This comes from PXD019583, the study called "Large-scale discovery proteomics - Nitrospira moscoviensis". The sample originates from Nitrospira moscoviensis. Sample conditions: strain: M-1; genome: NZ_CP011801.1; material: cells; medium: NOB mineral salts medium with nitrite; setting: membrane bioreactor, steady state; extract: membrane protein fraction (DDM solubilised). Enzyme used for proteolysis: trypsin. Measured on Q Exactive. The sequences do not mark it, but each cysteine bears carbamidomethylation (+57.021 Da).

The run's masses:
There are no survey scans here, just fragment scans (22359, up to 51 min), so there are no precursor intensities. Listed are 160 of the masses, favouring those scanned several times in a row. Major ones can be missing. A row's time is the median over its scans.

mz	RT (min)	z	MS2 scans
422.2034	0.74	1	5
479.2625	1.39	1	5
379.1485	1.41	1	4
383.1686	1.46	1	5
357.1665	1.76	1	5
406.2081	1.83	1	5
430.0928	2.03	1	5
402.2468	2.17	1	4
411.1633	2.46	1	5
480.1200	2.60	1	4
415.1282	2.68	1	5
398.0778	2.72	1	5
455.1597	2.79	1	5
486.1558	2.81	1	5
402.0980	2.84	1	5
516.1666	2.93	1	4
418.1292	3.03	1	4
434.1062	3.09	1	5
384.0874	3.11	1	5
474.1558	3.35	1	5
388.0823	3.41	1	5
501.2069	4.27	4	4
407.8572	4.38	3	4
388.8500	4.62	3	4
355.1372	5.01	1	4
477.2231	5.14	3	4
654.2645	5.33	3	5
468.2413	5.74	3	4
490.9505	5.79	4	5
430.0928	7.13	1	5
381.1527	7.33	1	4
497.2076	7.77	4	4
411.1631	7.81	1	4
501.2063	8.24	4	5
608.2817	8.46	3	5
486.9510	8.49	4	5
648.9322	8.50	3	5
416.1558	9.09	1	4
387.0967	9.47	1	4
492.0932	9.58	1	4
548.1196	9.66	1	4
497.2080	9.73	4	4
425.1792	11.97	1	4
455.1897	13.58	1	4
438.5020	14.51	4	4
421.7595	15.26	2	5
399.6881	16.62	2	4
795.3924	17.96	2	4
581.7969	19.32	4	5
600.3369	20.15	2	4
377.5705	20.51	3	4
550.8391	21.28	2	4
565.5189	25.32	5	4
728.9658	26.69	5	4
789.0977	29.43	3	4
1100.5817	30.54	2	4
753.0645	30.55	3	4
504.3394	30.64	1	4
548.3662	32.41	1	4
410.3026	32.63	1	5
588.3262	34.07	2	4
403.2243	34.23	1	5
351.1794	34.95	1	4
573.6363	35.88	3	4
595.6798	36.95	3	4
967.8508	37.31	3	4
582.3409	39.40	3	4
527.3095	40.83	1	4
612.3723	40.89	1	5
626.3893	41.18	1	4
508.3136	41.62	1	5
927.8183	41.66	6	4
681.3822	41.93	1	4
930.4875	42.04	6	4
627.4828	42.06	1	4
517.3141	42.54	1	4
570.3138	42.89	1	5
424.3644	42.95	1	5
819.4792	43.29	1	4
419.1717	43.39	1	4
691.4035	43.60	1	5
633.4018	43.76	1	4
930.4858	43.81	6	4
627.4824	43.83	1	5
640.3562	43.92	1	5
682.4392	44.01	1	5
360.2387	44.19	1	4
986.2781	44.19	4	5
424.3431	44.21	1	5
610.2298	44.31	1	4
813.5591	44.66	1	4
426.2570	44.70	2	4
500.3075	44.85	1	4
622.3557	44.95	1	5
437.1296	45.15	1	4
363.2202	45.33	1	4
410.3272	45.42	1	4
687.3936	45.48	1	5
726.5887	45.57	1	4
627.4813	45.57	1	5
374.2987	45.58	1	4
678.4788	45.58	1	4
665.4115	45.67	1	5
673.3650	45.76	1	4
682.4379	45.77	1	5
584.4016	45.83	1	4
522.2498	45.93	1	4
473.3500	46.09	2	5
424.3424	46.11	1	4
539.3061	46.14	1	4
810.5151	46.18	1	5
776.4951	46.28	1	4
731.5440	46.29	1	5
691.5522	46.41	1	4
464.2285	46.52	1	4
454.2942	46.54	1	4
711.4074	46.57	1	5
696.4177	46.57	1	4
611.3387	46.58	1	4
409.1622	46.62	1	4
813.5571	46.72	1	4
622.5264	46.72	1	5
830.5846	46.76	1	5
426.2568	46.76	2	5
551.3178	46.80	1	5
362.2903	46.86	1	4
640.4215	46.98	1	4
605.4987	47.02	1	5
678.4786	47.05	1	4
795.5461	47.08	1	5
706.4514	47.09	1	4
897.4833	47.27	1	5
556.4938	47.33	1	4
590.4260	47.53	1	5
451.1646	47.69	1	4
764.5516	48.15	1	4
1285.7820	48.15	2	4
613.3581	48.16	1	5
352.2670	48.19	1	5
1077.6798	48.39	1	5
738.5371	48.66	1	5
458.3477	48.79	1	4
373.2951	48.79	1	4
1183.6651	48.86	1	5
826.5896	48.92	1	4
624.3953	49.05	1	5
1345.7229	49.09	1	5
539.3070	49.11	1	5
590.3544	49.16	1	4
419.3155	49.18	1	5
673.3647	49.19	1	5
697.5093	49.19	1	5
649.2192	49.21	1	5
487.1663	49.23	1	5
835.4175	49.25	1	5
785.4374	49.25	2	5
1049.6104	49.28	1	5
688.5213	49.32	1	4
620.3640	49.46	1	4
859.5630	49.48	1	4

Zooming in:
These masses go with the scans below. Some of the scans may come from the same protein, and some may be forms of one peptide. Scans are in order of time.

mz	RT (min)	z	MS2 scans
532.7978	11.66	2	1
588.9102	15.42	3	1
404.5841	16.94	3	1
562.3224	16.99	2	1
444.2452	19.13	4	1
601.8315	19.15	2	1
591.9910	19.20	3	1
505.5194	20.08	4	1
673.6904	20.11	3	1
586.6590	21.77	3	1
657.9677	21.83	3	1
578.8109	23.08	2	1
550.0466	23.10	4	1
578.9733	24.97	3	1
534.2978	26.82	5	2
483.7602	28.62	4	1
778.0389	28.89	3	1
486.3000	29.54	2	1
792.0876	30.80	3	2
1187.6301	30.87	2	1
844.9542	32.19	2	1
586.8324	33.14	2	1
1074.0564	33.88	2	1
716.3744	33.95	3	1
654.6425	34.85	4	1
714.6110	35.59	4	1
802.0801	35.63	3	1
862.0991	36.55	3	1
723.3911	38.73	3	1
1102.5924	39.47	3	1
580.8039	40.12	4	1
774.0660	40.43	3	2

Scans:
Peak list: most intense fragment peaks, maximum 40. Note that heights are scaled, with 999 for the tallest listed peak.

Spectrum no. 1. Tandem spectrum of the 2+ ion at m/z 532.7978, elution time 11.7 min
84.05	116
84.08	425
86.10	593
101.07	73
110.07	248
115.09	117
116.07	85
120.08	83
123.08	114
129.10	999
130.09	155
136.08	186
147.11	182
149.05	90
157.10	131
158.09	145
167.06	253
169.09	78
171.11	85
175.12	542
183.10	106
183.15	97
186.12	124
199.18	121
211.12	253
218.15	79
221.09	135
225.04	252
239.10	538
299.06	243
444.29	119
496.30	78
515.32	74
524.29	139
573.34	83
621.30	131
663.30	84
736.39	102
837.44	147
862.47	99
Call: ARTYEVGLR [0.99]
Source protein: Putative TonB-dependent receptor (NITMOv2_0566, A0A0K2G8T2)
Annotation:
84.05	imm. E-H2O
86.10	imm. L/I
136.08	imm. Y
158.09	y1-NH3
175.12	y1
211.12	b2-NH3
444.29	y4
573.34	y5
621.30	b5
736.39	y6
837.44	y7

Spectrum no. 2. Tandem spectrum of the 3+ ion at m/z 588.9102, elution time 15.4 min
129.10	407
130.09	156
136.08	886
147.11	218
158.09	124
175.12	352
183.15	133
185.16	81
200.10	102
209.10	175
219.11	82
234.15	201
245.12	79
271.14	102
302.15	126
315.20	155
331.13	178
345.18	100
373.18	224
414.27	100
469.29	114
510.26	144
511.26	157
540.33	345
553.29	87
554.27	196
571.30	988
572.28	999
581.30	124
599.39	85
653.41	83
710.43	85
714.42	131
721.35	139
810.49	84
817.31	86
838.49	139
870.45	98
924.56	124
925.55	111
Call: GGGCHGYQYGM[Oxidation]AFESK [0.90]
Source protein: Iron-sulfur cluster insertion protein ErpA 2 (erpA, A0A0K2GHP6)
Annotation:
129.10	y1-H2O
130.09	y1-NH3
136.08	imm. Y
147.11	y1
234.15	y2
345.18	y3-H2O
510.26	y4
581.30	y5
817.31	b8

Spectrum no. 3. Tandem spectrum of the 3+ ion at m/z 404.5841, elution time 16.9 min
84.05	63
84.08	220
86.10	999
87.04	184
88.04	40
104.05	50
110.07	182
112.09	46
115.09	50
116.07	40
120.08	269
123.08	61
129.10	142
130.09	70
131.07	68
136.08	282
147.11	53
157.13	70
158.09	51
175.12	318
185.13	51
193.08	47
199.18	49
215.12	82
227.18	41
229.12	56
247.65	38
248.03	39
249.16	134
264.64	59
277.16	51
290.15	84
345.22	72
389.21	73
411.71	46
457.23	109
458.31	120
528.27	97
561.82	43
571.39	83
Call: RYHALLLVAR [0.99]
Source protein: Putative Glycogen debranching enzyme (NITMOv2_0997, A0A0K2G9A0)
Annotation:
86.10	imm. L/I
110.07	imm. H
112.09	imm. R-NH3
136.08	imm. Y
157.13	internal AL-CO
158.09	y1-NH3
175.12	y1
185.13	internal AL
199.18	internal LL-CO
227.18	internal LL
229.12	b3 2+
264.64	b4 2+
345.22	y3
457.23	b3
458.31	y4
528.27	b4
571.39	y5

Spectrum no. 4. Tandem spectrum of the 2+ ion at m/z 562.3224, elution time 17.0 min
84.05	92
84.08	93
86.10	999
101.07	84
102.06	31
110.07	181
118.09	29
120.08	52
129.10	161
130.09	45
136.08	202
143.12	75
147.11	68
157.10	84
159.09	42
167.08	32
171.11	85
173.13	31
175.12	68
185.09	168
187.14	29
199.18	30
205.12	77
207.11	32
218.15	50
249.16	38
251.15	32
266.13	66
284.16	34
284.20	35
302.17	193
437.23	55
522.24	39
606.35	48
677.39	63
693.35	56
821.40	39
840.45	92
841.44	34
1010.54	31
Call: IGIYASTTVAK [0.99]
Source protein: Putative ABC-type transport system, ATPase and permease component (NITMOv2_4294, A0A0K2GIB1)
Annotation:
84.08	imm. K-NH3
86.10	imm. L/I
129.10	y1-H2O
130.09	y1-NH3
136.08	imm. Y
143.12	a2
147.11	y1
171.11	b2
218.15	y2
284.16	internal TTV-H2O
284.20	b3
302.17	internal TTV
606.35	y6
677.39	y7
840.45	y8

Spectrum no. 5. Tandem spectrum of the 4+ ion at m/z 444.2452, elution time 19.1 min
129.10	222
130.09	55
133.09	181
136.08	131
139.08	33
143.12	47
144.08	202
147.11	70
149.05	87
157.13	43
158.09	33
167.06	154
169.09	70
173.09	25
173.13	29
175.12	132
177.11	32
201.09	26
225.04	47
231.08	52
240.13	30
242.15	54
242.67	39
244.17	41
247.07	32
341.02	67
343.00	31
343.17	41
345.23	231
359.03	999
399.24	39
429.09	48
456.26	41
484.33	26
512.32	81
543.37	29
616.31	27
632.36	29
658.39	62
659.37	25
Call: IRELM[Oxidation]AEEKDVVGLR [0.90]
Source protein: Iron-sulfur cluster insertion protein ErpA 2 (erpA, A0A0K2GHP6)
Annotation:
158.09	y1-NH3
175.12	y1
345.23	y3
399.24	b3
484.33	a4
512.32	b4
543.37	y5
616.31	b10 2+
658.39	y6

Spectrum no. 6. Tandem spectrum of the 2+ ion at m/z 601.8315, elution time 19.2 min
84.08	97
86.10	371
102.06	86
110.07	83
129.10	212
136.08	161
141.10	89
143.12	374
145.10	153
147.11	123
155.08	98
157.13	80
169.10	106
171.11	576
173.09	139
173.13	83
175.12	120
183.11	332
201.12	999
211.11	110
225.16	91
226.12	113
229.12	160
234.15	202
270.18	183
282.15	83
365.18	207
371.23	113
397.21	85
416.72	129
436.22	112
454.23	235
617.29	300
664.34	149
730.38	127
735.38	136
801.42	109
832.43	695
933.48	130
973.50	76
Call: AVVTPASSPFAR [0.99]
Source protein: Putative TonB-dependent receptor (NITMOv2_0566, A0A0K2G8T2)
Annotation:
143.12	a2
171.11	b2
175.12	y1
270.18	b3
371.23	b4
416.72	y8 2+
664.34	y6
735.38	y7
832.43	y8
933.48	y9
Probably mixed in: EVATAIYGYSK [z=2] - y1 147.11, b2 229.12, y2 234.15, y3 397.21, y4 454.23, y5 617.29, y6 730.38, y7 801.42, y9 973.50

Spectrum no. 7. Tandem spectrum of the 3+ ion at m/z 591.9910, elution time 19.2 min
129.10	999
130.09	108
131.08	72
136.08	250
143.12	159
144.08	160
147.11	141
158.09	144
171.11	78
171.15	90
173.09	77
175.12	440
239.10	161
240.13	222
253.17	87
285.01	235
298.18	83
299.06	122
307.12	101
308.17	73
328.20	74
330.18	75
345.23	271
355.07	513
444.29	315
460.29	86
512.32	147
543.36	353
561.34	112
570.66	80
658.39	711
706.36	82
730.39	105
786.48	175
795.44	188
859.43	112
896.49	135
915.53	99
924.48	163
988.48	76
Same neutral mass as scan 5, at another charge and at about the same time. Recurring here: that scan's b4, y1, y3, y5 and y6.
Call: IRELM[Oxidation]AEEKDVVGLR [0.99]
Source protein: Iron-sulfur cluster insertion protein ErpA 2 (erpA, A0A0K2GHP6)
Annotation:
143.12	internal GL-CO
158.09	y1-NH3
171.11	internal GL
175.12	y1
253.17	b2-NH3
328.20	y3-NH3
330.18	b5 2+
345.23	y3
444.29	y4
512.32	b4
543.36	y5
570.66	precursor-CH4SO 3+
658.39	y6
730.39	b6
786.48	y7
795.44	b7-CH4SO
859.43	b7
915.53	y8
924.48	b8-CH4SO
988.48	b8

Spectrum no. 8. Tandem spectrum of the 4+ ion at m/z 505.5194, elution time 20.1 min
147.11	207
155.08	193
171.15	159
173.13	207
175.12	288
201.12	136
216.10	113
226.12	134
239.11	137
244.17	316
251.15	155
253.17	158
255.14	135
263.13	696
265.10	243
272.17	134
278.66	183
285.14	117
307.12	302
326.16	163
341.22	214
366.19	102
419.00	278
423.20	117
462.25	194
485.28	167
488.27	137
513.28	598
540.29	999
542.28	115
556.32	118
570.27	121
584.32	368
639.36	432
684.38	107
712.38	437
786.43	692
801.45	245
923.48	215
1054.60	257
Call: LRNEAAGVGDIHFVPGNPR [0.99]
Source protein: Putative TonB-dependent receptor (NITMOv2_0566, A0A0K2G8T2)
Annotation:
155.08	internal PG
175.12	y1
251.15	internal IH
253.17	b2-NH3
255.14	y2-NH3
272.17	y2
285.14	internal HF
423.20	internal GDIH
462.25	y8 2+
485.28	a4
513.28	b4
540.29	y5
556.32	a5
584.32	b5
639.36	y6
684.38	a7
712.38	b7
786.43	y7
923.48	y8

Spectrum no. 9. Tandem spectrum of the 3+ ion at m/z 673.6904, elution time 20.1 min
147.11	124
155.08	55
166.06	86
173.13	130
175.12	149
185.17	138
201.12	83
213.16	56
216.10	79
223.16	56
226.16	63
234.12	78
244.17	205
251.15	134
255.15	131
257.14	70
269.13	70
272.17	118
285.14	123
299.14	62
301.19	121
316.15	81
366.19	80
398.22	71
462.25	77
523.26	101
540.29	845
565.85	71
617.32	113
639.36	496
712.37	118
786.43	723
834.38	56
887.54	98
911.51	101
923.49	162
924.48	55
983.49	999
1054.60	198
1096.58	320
Same neutral mass as scan 8, at another charge and at about the same time. The peaks in common include scan 8's b7, y1, y2, y5, y6, y7, y8 and y8 2+.
Call: LRNEAAGVGDIHFVPGNPR [0.99]
Source protein: Putative TonB-dependent receptor (NITMOv2_0566, A0A0K2G8T2)
Annotation:
155.08	internal PG
175.12	y1
223.16	internal IH-CO
251.15	internal IH
255.15	y2-NH3
257.14	b4 2+
269.13	internal PGN
272.17	y2
285.14	internal HF
398.22	internal IHF
462.25	y8 2+
523.26	y5-NH3
540.29	y5
617.32	b12 2+
639.36	y6
712.37	b7
786.43	y7
923.49	y8
983.49	b10
1096.58	b11

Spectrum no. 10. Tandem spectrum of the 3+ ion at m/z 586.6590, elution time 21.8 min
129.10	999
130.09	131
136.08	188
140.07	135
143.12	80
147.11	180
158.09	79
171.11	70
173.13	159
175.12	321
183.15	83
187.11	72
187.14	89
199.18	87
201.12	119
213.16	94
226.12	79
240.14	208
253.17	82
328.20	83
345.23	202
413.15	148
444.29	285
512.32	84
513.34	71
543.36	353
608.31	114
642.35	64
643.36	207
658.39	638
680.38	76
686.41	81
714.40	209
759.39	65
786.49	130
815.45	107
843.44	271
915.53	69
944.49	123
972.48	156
Relative to scan 7, the neutral mass is about 16.00 Da lighter. Recurring here: scan 7's b4, y1, y3, y4, y5, y6, y7 and y8. Shifted by that mass: scan 7's b6 to 714.40, b7 to 843.44, b8 to 972.48.
Call: IRELMAEEKDVVGLR [0.99]
Source protein: Iron-sulfur cluster insertion protein ErpA 2 (erpA, A0A0K2GHP6)
Annotation:
143.12	internal GL-CO
158.09	y1-NH3
171.11	internal GL
175.12	y1
253.17	b2-NH3
328.20	y3-NH3
345.23	y3
444.29	y4
512.32	b4
543.36	y5
608.31	b10 2+
643.36	b5
658.39	y6
680.38	y12 2+
686.41	a6
714.40	b6
786.49	y7
815.45	a7
843.44	b7
915.53	y8
944.49	a8
972.48	b8

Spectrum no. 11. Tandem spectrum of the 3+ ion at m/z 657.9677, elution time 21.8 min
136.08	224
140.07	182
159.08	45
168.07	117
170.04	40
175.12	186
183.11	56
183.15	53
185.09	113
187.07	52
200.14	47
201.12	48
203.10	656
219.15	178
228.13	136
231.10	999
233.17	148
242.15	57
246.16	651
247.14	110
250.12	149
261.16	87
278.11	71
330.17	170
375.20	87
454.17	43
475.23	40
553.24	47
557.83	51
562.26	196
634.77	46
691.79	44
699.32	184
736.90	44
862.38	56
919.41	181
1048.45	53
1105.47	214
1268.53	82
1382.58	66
Call: TEVFLNYGEGYHSNDAR [0.99]
Source protein: Putative TonB-dependent receptor (NITMOv2_0566, A0A0K2G8T2)
Annotation:
136.08	imm. Y
159.08	internal GE-CO
175.12	y1
187.07	internal GE
200.14	internal LN-CO
203.10	a2
228.13	internal LN
231.10	b2
233.17	internal FL-CO
246.16	y2
250.12	internal NY-CO
261.16	internal FL
278.11	internal NY
330.17	b3
375.20	internal FLN
454.17	internal HSND
475.23	y4
553.24	y10 2+
562.26	y5
634.77	y11 2+
691.79	y12 2+
699.32	y6
862.38	y7
919.41	y8
1048.45	y9
1105.47	y10
1268.53	y11
1382.58	y12

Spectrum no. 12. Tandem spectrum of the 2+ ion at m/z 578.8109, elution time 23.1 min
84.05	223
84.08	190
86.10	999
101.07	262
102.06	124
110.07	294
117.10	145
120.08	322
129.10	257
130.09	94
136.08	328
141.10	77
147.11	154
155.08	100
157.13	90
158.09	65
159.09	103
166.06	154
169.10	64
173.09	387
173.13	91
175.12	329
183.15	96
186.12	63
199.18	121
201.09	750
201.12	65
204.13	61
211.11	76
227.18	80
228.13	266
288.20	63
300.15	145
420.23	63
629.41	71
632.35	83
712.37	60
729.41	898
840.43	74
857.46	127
Call: AEVQPASWLR [0.99]
Source protein: Putative TonB-dependent receptor (NITMOv2_0566, A0A0K2G8T2)
Annotation:
84.05	imm. E-H2O
86.10	imm. L/I
101.07	imm. Q
102.06	imm. E
141.10	internal PA-CO
158.09	y1-NH3
159.09	imm. W
169.10	internal PA
173.09	a2
175.12	y1
201.09	b2
228.13	internal VQ
288.20	y2
300.15	b3
420.23	y7-H2O 2+
632.35	y5
712.37	y6-NH3
729.41	y6
840.43	y7-NH3
857.46	y7

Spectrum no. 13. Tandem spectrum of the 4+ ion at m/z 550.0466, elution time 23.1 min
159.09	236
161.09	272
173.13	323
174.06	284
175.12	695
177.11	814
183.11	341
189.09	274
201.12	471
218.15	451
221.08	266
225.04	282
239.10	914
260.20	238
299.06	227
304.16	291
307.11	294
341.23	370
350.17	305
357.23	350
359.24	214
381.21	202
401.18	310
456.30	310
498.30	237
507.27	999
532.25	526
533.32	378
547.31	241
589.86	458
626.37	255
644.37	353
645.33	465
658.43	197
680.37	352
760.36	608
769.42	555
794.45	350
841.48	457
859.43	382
Call: no peptide assigned
A peptide near this m/z would explain some peaks: ALRPQIDKGNIMVDLNNER [z=4] - y1 175.12, y2 304.16, b3 341.23, y4 532.25, y5 645.33, y6 760.36, b7 794.45, y7 859.43

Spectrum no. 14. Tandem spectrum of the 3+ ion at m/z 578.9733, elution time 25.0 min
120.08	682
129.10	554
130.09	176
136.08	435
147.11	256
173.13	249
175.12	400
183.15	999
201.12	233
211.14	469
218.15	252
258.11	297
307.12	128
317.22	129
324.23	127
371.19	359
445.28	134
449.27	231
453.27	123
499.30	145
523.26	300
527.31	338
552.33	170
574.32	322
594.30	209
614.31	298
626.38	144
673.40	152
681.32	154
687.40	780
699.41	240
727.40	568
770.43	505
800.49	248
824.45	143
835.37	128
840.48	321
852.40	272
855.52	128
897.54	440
Call: RAWLVSGIGNSASFNR [0.99]
Source protein: Tetraacyldisaccharide 4'-kinase (lpxK, A0A0K2GG44)
Annotation:
120.08	imm. F
175.12	y1
523.26	y4
527.31	b4
594.30	y5
626.38	b5
681.32	y6
770.43	b7
835.37	y8-NH3
852.40	y8
Probably mixed in: ADALIAATALAR [z=2] - b3 258.11, b4 371.19, y7 673.40, b8 727.40

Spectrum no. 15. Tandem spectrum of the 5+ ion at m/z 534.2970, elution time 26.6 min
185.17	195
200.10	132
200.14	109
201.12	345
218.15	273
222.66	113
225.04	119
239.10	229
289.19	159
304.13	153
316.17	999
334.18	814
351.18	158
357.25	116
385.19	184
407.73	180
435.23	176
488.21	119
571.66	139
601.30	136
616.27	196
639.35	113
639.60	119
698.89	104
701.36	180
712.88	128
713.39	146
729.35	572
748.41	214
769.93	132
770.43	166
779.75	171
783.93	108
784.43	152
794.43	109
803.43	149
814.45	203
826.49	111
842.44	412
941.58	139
Call: no confident match

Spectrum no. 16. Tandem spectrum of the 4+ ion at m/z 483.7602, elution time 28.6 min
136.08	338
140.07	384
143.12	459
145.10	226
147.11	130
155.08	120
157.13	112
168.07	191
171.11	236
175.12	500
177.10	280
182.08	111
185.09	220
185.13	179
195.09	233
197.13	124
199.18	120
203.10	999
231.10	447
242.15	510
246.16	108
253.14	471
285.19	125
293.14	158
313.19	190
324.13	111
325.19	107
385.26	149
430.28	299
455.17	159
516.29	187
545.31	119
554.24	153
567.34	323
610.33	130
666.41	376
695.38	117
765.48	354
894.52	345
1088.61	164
Call: TEAGLAAVMGHEVVHALAR [0.99]
Source protein: Putative Peptidase M48, Ste24p (NITMOv2_0851, A0A0K2G8I6)
Annotation:
143.12	internal GL-CO
157.13	internal LA-CO
171.11	internal GL
175.12	y1
185.13	internal LA
195.09	internal GH
203.10	a2
231.10	b2
242.15	internal AGL
246.16	y2
313.19	internal AGLA
324.13	internal GHE
325.19	y6-NH3 2+
430.28	y4
455.17	internal MGHE
516.29	y9 2+
567.34	y5
610.33	y11 2+
666.41	y6
695.38	y13 2+
765.48	y7
894.52	y8
1088.61	y10

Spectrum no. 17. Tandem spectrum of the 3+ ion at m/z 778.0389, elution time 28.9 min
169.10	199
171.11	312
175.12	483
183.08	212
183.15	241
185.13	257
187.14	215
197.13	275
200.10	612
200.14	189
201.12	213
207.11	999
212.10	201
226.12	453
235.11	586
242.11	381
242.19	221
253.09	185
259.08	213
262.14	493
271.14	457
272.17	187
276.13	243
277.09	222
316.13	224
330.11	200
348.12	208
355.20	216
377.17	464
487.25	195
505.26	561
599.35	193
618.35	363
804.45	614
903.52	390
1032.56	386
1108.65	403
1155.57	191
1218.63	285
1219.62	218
Call: YAEM[Oxidation]AQQFQWEVSVIKDDK via the M+1 peak [0.95]
Source protein: Putative Peptidase M48, Ste24p (NITMOv2_0851, A0A0K2G8I6)
Annotation:
200.10	internal AQ
207.11	a2
235.11	b2
242.19	internal IK
259.08	internal EM[Oxidation]-H2O
262.14	y2
276.13	internal QF
277.09	internal EM[Oxidation]
316.13	internal WE
330.11	internal AEM[Oxidation]-H2O
348.12	internal AEM[Oxidation]
377.17	y3
487.25	y4-H2O
505.26	y4
618.35	y5
804.45	y7
903.52	y8
1032.56	y9
1218.63	y10

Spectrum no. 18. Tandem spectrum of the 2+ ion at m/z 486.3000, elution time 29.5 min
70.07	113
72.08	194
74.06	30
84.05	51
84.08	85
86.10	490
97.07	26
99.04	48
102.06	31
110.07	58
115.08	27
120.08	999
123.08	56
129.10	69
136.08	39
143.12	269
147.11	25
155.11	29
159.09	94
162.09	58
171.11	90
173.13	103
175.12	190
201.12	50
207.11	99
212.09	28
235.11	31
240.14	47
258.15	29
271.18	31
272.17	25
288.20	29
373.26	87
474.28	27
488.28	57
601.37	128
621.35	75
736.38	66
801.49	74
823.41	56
Call: GLSILDVVR [0.99]
Source protein: Acriflavin resistance protein acrB (acrB, A0A0K2G7X4)
Annotation:
72.08	imm. V
86.10	imm. L/I
143.12	a2
171.11	b2
173.13	internal LS-CO
175.12	y1
201.12	internal LS
240.14	b3-H2O
258.15	b3
373.26	y3
488.28	y4
601.37	y5
801.49	y7
Probably mixed in: FSDFWLR [z=2] - b2 235.11, y2 288.20, y3 474.28, y4 621.35, y5 736.38, y6 823.41

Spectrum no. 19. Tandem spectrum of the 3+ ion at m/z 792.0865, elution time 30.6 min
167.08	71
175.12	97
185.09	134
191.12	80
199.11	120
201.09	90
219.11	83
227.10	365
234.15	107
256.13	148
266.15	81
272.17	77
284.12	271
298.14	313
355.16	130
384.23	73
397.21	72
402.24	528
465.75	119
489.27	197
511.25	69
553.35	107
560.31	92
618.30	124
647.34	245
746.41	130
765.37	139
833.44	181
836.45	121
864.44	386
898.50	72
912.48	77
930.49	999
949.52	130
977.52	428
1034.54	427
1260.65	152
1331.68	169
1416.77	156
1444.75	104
Call: ARFNEFVLGPEALPSVSASPASK [0.99]
Source protein: Lipoprotein (NITMOv2_3791, A0A0K2GGW7)
Annotation:
167.08	internal PS-H2O
185.09	internal PS
199.11	internal PE-CO
201.09	internal EA
227.10	internal PE
234.15	y2
256.13	internal ASP
284.12	internal GPE
298.14	internal PEA
355.16	internal GPEA
384.23	y4-H2O
397.21	internal LGPE
402.24	y4
465.75	y10 2+
560.31	y6
618.30	b5
647.34	y7
746.41	y8
765.37	b6
833.44	y9
836.45	a7
864.44	b7
912.48	y10-H2O
930.49	y10
949.52	a8
977.52	b8
1034.54	b9
1260.65	b11
1331.68	b12
1416.77	a13
1444.75	b13

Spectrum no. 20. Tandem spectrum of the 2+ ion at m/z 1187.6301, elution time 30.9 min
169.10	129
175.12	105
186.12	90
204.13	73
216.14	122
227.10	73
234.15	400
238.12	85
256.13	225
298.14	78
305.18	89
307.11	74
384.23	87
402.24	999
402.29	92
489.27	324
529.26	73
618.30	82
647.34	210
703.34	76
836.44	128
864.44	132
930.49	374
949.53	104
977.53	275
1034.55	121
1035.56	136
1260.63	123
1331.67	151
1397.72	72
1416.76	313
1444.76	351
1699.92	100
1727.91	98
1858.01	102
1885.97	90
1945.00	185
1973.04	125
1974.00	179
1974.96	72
Same neutral mass as scan 19, in a different charge state and at about the same time. Recurring here: that scan's b9, b11, b12, b13, y2, y4, y7 and y10.
Call: ARFNEFVLGPEALPSVSASPASK [0.99]
Source protein: Lipoprotein (NITMOv2_3791, A0A0K2GGW7)
Annotation:
169.10	internal PA
216.14	y2-H2O
227.10	internal PE
234.15	y2
238.12	internal ASP-H2O
256.13	internal ASP
298.14	internal PEA
305.18	y3
384.23	y4-H2O
402.24	y4
489.27	y5
529.26	internal PSVSAS
618.30	b5
647.34	y7
836.44	a7
864.44	b7
930.49	y10
949.53	a8
977.53	b8
1034.55	b9
1035.56	b9 iso1
1260.63	b11
1331.67	b12
1397.72	y15
1416.76	a13
1444.76	b13
1699.92	a16
1727.91	b16
1885.97	b18
1973.04	b19

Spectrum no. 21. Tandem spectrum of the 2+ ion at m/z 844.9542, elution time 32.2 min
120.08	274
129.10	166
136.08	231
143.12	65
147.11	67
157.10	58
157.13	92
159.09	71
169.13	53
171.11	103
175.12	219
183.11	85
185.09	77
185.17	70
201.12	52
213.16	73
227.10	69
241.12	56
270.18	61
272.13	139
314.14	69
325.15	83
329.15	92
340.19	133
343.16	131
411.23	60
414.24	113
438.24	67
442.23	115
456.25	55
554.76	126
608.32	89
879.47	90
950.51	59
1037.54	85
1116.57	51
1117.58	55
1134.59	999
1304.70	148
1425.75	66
Call: GDVLGLPSAGTIGFQTR [0.99]
Source protein: Putative TonB-dependent receptor (NITMOv2_0566, A0A0K2G8T2)
Annotation:
120.08	imm. F
143.12	internal LG-CO
157.10	internal PS-CO
171.11	internal LG
175.12	y1
185.09	internal PS
185.17	internal VL-CO
213.16	internal VL
270.18	internal VLG
272.13	b3
442.23	b5
608.32	y5
879.47	y8
950.51	y9
1037.54	y10
1116.57	y11-H2O
1117.58	y11-NH3
1134.59	y11
1304.70	y13

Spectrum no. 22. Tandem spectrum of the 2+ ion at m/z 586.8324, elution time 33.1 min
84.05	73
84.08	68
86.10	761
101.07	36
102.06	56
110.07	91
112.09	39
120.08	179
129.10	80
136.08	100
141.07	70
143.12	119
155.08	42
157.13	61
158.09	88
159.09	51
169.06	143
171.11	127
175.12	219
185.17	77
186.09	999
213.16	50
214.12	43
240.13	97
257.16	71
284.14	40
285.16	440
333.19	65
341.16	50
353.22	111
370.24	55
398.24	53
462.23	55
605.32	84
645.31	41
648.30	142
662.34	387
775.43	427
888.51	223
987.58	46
Call: ANVILGPWFR [0.99]
Source protein: Putative TonB-dependent receptor (NITMOv2_0566, A0A0K2G8T2)
Annotation:
86.10	imm. L/I
112.09	imm. R-NH3
120.08	imm. F
143.12	internal LG-CO
155.08	internal GP
158.09	a2
159.09	imm. W
169.06	b2-NH3
171.11	internal LG
175.12	y1
185.17	internal VI-CO
186.09	b2
213.16	internal VI
214.12	internal NV
257.16	a3
284.14	internal PW
285.16	b3
341.16	internal GPW
370.24	a4
398.24	b4
605.32	y4
645.31	y5-NH3
662.34	y5
775.43	y6
888.51	y7
987.58	y8

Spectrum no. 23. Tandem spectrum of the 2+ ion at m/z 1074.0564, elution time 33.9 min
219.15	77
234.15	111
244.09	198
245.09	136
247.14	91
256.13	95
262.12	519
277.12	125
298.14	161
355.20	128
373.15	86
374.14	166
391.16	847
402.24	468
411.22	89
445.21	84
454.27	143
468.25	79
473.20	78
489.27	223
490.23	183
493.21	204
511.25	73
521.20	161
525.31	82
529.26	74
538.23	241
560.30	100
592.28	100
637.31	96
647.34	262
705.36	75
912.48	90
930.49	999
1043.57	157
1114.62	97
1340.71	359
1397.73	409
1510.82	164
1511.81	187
Relative to scan 19, this peptide measures about 227.14 Da lighter. Shared peaks include scan 19's y2, y4, y6, y7 and y10. Moved by the same mass: that scan's b5 to 391.16 (b3 here), b6 to 538.23 (b4 here).
Call: FNEFVLGPEALPSVSASPASK [0.99]
Source protein: Lipoprotein (NITMOv2_3791, A0A0K2GGW7)
Annotation:
219.15	internal FV-CO
234.15	y2
244.09	internal NE
245.09	b2-NH3
247.14	internal FV
256.13	internal ASP
262.12	b2
277.12	internal EF
298.14	internal PEA
373.15	b3-H2O
374.14	b3-NH3
391.16	b3
402.24	y4
411.22	internal PEAL
489.27	y5
490.23	internal NEFV
521.20	b4-NH3
529.26	internal PSVSAS
538.23	b4
560.30	y6
647.34	y7
912.48	y10-H2O
930.49	y10
1043.57	y11
1114.62	y12
1340.71	y14
1397.73	y15
1510.82	y16
1511.81	y16 iso1

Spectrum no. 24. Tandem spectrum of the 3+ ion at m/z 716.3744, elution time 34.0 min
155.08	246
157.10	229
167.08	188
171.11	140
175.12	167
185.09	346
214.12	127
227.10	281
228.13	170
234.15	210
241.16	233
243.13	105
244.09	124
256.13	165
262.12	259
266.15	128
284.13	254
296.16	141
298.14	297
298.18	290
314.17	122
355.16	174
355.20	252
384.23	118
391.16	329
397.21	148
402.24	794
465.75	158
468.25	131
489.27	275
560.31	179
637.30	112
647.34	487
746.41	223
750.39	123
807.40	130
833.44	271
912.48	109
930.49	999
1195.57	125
Same neutral mass as scan 23, in a different charge state and at about the same time. Shared peaks include that scan's b2, b3, y2, y4, y5, y6, y7 and y10.
Call: FNEFVLGPEALPSVSASPASK [0.99]
Source protein: Lipoprotein (NITMOv2_3791, A0A0K2GGW7)
Annotation:
155.08	internal GP
157.10	internal PS-CO
167.08	internal PS-H2O
171.11	internal LG
185.09	internal PS
227.10	internal PE
234.15	y2
244.09	internal NE
256.13	internal ASP
262.12	b2
284.13	internal GPE
296.16	internal EAL-H2O
298.14	internal PEA
298.18	internal LPS
314.17	internal EAL
355.16	internal GPEA
384.23	y4-H2O
391.16	b3
397.21	internal LGPE
402.24	y4
465.75	y10 2+
489.27	y5
560.31	y6
637.30	b5
647.34	y7
746.41	y8
750.39	b6
807.40	b7
833.44	y9
912.48	y10-H2O
930.49	y10

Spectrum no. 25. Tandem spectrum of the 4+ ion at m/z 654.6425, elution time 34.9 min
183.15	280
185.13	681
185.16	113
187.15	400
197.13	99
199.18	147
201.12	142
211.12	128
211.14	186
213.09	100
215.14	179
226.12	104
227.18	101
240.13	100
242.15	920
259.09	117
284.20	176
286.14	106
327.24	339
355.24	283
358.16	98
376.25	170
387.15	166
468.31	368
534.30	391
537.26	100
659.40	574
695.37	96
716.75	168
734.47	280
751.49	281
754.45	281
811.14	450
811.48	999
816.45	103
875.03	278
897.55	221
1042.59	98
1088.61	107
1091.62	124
Call: ALGLIGDARPTPLYLEAIPIRPLR [0.90]
Source protein: HEAT repeat domain-containing protein (NITMOv2_4497, A0A0K2GIV6)
Annotation:
183.15	internal PL-CO
185.13	b2
199.18	internal LI-CO
211.14	internal PL
227.18	internal LI
242.15	b3
284.20	internal LGL
286.14	internal IGD
327.24	a4
355.24	b4
376.25	y6 2+
468.31	b5
659.40	y17 3+
716.75	y19 3+
734.47	y6-NH3
751.49	y6
754.45	y20 3+
811.14	y22 3+
811.48	y22 3+ iso1
875.03	y15 2+

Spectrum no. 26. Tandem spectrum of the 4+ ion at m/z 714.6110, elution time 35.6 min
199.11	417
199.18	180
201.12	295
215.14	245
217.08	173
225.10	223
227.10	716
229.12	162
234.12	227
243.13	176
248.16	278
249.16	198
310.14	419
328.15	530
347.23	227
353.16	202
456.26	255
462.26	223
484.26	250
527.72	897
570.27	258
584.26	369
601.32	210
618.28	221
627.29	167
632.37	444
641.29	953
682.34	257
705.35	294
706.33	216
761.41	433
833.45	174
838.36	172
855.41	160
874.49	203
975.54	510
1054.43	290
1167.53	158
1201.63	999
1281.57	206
Call: SHAHGQGYTDLNFIIPETIEGLDVTK [0.99]
Source protein: Putative TonB-dependent receptor (NITMOv2_0566, A0A0K2G8T2)
Annotation:
199.11	internal PE-CO
201.12	internal VT
215.14	internal TI
217.08	internal TD
225.10	b2
227.10	internal PE
229.12	internal DL
243.13	internal IE
248.16	y2
310.14	internal PET-H2O
328.15	internal PET
347.23	y3
462.26	y4
527.72	b10 2+
570.27	internal PETIE
584.26	b11 2+
601.32	y11 2+
618.28	b6
632.37	y6
641.29	b12 2+
761.41	y7
838.36	b8
874.49	y8
975.54	y9
1054.43	b10
1167.53	b11
1201.63	y11
1281.57	b12

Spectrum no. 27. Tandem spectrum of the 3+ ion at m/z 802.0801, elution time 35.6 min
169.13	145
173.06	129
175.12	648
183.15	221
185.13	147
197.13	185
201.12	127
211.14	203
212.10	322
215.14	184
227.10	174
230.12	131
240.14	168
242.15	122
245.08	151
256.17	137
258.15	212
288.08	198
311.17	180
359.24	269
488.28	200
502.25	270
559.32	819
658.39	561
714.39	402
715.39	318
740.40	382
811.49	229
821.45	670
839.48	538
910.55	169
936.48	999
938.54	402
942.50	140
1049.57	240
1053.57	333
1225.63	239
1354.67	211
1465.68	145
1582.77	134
Call: AAVDRLNVVDGDELDYVAEAIR via the M+1 peak [0.99]
Source protein: Uroporphyrinogen decarboxylase (hemE, A0A0K2G989)
Annotation:
173.06	internal DG
175.12	y1
185.13	internal AI
242.15	b3
245.08	internal DE
288.08	internal DGD
359.24	y3
488.28	y4
559.32	y5
658.39	y6
740.40	b7
811.49	a8
821.45	y7
839.48	b8
910.55	a9
936.48	y8
938.54	b9
1049.57	y9
1053.57	b10
1225.63	b12
1354.67	b13
1465.68	y13
1582.77	b15

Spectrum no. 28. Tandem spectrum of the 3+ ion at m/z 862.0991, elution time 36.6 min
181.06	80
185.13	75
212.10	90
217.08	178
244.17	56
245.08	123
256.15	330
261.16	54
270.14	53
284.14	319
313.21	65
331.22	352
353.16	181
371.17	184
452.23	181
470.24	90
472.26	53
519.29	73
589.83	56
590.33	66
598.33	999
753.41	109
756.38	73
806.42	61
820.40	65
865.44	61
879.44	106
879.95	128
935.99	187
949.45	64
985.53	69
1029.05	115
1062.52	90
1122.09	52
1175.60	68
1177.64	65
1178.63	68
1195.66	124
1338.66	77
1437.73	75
Call: DEPWSVIFVSNDPNLTPQVDRR [0.90]
Source protein: Putative ABC-type transport system, ATPase and permease component (NITMOv2_4294, A0A0K2GIB1)
Annotation:
212.10	internal PN
217.08	a2
245.08	b2
256.15	internal PW-CO
261.16	internal IF
284.14	internal PW
313.21	y2-H2O
331.22	y2
353.16	internal PWS-H2O
371.17	internal PWS
470.24	internal PWSV
598.33	y10 2+
753.41	y6-NH3
756.38	y13 2+
879.44	y15 2+
879.95	y15 2+ iso1
935.99	y16 2+
985.53	y17 2+
1029.05	y18 2+
1122.09	y19 2+
1177.64	y10-H2O
1178.63	y10-NH3
1195.66	y10

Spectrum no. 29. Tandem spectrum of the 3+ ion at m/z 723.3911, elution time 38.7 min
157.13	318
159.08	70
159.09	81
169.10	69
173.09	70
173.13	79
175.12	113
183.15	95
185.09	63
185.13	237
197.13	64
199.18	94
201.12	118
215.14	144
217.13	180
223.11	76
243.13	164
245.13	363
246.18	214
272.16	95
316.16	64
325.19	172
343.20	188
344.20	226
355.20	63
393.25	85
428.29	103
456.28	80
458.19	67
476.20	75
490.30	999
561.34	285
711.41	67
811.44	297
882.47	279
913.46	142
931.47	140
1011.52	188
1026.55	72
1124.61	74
Call: ALTGITTASDILEASYAPFVK [0.99]
Source protein: Putative TonB-dependent receptor (NITMOv2_0566, A0A0K2G8T2)
Annotation:
157.13	a2
159.08	internal TG
169.10	internal AP
173.09	internal TA
185.13	b2
197.13	y3 2+
215.14	internal LT
217.13	internal PF-CO
243.13	internal LE
245.13	internal PF
246.18	y2
272.16	internal LTG
316.16	internal APF
325.19	b4-H2O
343.20	b4
344.20	internal PFV
393.25	y3
428.29	a5
456.28	b5
490.30	y4
561.34	y5
711.41	b8-H2O
811.44	y7
882.47	y8
913.46	b10-H2O
931.47	b10
1011.52	y9
1026.55	b11-H2O
1124.61	y10

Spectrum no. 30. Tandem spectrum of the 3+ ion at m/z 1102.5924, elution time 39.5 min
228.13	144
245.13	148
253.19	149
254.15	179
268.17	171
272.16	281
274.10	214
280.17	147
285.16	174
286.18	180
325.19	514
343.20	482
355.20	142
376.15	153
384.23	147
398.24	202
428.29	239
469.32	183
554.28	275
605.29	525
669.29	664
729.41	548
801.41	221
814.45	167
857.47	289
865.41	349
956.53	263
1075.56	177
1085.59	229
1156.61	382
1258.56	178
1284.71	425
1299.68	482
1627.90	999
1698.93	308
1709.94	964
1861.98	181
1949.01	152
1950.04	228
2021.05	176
Relative to scan 29, the neutral mass is about 1137.60 Da heavier. Shared peaks include scan 29's b4. Shifted by that mass: that scan's y4 to 1627.90 (y14 here), y5 to 1698.93 (y15 here), y7 to 1949.01 (y17 here).
Call: ALTGITTASDILEASYAPFVKAEVQPASWLR [0.90]
Source protein: Putative TonB-dependent receptor (NITMOv2_0566, A0A0K2G8T2)
Annotation:
228.13	internal VQ
245.13	internal PF
268.17	b3-H2O
272.16	y4-H2O 2+
274.10	internal ASD
286.18	b3
325.19	b4-H2O
343.20	b4
729.41	b8
814.45	y14 2+
857.47	y7
956.53	y8
1075.56	b21 2+
1085.59	y9
1156.61	y10
1284.71	y11
1627.90	y14
1698.93	y15
1861.98	y16
1949.01	y17

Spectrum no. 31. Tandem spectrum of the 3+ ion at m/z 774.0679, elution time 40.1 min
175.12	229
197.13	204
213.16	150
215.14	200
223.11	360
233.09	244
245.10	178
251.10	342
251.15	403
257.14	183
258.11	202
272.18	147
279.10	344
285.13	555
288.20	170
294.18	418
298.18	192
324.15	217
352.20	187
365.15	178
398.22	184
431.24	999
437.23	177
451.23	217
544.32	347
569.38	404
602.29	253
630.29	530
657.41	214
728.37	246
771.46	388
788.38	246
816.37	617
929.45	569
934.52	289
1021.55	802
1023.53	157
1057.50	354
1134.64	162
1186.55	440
Call: YDTLHWIQEISYNLLHFK [0.99]
Source protein: Putative ABC-type transport system, ATPase and permease component (NITMOv2_4294, A0A0K2GIB1)
Annotation:
197.13	internal TL-H2O
215.14	internal TL
251.10	a2
251.15	internal LH
257.14	internal HF-CO
258.11	internal QE
279.10	b2
285.13	internal HF
294.18	y2
324.15	internal HW
352.20	internal TLH
365.15	internal SYN
398.22	internal LHF
431.24	y3
437.23	internal LHW
544.32	y4
602.29	a5
630.29	b5
657.41	y5
771.46	y6
816.37	b6
929.45	b7
934.52	y7
1021.55	y8
1057.50	b8
1134.64	y9
1186.55	b9

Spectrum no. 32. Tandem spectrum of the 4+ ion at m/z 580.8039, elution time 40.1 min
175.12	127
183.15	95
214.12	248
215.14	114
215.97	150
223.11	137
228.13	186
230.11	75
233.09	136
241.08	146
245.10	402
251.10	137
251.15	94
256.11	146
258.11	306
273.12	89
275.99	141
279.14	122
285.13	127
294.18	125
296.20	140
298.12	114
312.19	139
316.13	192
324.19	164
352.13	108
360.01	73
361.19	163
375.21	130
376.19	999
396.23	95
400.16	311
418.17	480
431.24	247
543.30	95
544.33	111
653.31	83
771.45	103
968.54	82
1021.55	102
Same neutral mass as scan 31, in a different charge state and at about the same time. Recurring here: scan 31's y2, y3, y4, y6 and y8.
Call: YDTLHWIQEISYNLLHFK [0.90]
Source protein: Putative ABC-type transport system, ATPase and permease component (NITMOv2_4294, A0A0K2GIB1)
Annotation:
251.10	a2
294.18	y2
431.24	y3
544.33	y4
771.45	y6
1021.55	y8

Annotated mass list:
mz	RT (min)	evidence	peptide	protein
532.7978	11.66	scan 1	ARTYEVGLR	Putative TonB-dependent receptor (A0A0K2G8T2)
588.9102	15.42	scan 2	GGGCHGYQYGM[Oxidation]AFESK	erpA
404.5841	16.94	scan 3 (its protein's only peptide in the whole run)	RYHALLLVAR	Putative Glycogen debranching enzyme (A0A0K2G9A0) (rests on one peptide)
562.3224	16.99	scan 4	IGIYASTTVAK	Putative ABC-type transport system, ATPase and permease component (A0A0K2GIB1)
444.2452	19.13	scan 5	IRELM[Oxidation]AEEKDVVGLR	erpA
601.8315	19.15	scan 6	AVVTPASSPFAR	Putative TonB-dependent receptor (A0A0K2G8T2)
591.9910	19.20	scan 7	IRELM[Oxidation]AEEKDVVGLR	erpA
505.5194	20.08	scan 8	LRNEAAGVGDIHFVPGNPR	Putative TonB-dependent receptor (A0A0K2G8T2)
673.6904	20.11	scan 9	LRNEAAGVGDIHFVPGNPR	Putative TonB-dependent receptor (A0A0K2G8T2)
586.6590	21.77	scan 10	IRELMAEEKDVVGLR	erpA
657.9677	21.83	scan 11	TEVFLNYGEGYHSNDAR	Putative TonB-dependent receptor (A0A0K2G8T2)
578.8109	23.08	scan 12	AEVQPASWLR	Putative TonB-dependent receptor (A0A0K2G8T2)
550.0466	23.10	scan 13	unlabelled	-
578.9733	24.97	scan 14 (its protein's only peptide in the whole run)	RAWLVSGIGNSASFNR	lpxK (rests on one peptide)
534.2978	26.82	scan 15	unlabelled	-
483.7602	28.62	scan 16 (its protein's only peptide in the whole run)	TEAGLAAVMGHEVVHALAR	Putative Peptidase M48, Ste24p (A0A0K2G8I6) (rests on one peptide)
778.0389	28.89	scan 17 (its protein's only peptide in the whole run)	YAEM[Oxidation]AQQFQWEVSVIKDDK via the M+1 peak	Putative Peptidase M48, Ste24p (A0A0K2G8I6) (rests on one peptide)
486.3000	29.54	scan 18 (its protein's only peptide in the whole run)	GLSILDVVR	acrB (rests on one peptide)
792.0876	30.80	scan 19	ARFNEFVLGPEALPSVSASPASK	Lipoprotein (A0A0K2GGW7)
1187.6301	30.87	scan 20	ARFNEFVLGPEALPSVSASPASK	Lipoprotein (A0A0K2GGW7)
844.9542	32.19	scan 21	GDVLGLPSAGTIGFQTR	Putative TonB-dependent receptor (A0A0K2G8T2)
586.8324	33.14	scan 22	ANVILGPWFR	Putative TonB-dependent receptor (A0A0K2G8T2)
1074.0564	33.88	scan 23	FNEFVLGPEALPSVSASPASK	Lipoprotein (A0A0K2GGW7)
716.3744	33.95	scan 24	FNEFVLGPEALPSVSASPASK	Lipoprotein (A0A0K2GGW7)
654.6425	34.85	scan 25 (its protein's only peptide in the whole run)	ALGLIGDARPTPLYLEAIPIRPLR	HEAT repeat domain-containing protein (A0A0K2GIV6) (rests on one peptide)
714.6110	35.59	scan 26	SHAHGQGYTDLNFIIPETIEGLDVTK	Putative TonB-dependent receptor (A0A0K2G8T2)
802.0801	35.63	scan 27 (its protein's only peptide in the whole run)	AAVDRLNVVDGDELDYVAEAIR via the M+1 peak	hemE (rests on one peptide)
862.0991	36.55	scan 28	DEPWSVIFVSNDPNLTPQVDRR	Putative ABC-type transport system, ATPase and permease component (A0A0K2GIB1)
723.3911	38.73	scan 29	ALTGITTASDILEASYAPFVK	Putative TonB-dependent receptor (A0A0K2G8T2)
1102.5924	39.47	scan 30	ALTGITTASDILEASYAPFVKAEVQPASWLR	Putative TonB-dependent receptor (A0A0K2G8T2)
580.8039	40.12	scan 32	YDTLHWIQEISYNLLHFK	Putative ABC-type transport system, ATPase and permease component (A0A0K2GIB1)
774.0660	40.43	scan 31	YDTLHWIQEISYNLLHFK	Putative ABC-type transport system, ATPase and permease component (A0A0K2GIB1)

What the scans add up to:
- Scans 1, 6, 8, 9, 11, 12, 21, 22, 26, 29 and 30: 10 peptides of Putative TonB-dependent receptor (NITMOv2_0566, A0A0K2G8T2). These scans cover residues 120-145, 346-362, 377-407, 445-492 and 657-675 of its 685 residues.
- Scans 2, 5, 7 and 10: 2 peptides of Iron-sulfur cluster insertion protein ErpA 2 (erpA, A0A0K2GHP6). These scans cover residues 12-26 and 31-46 of its 106 residues.
- Scans 4, 28, 31 and 32: 3 peptides of Putative ABC-type transport system, ATPase and permease component (NITMOv2_4294, A0A0K2GIB1). These scans cover residues 200-217, 374-384 and 529-550 of its 554 residues.
- Scans 16 and 17: 2 peptides of Putative Peptidase M48, Ste24p (NITMOv2_0851, A0A0K2G8I6). These scans cover residues 90-108 and 132-150 of its 289 residues.
- Scans 19, 20, 23 and 24: 2 peptides of Lipoprotein (NITMOv2_3791, A0A0K2GGW7). These scans cover residues 118-140 of its 140 residues.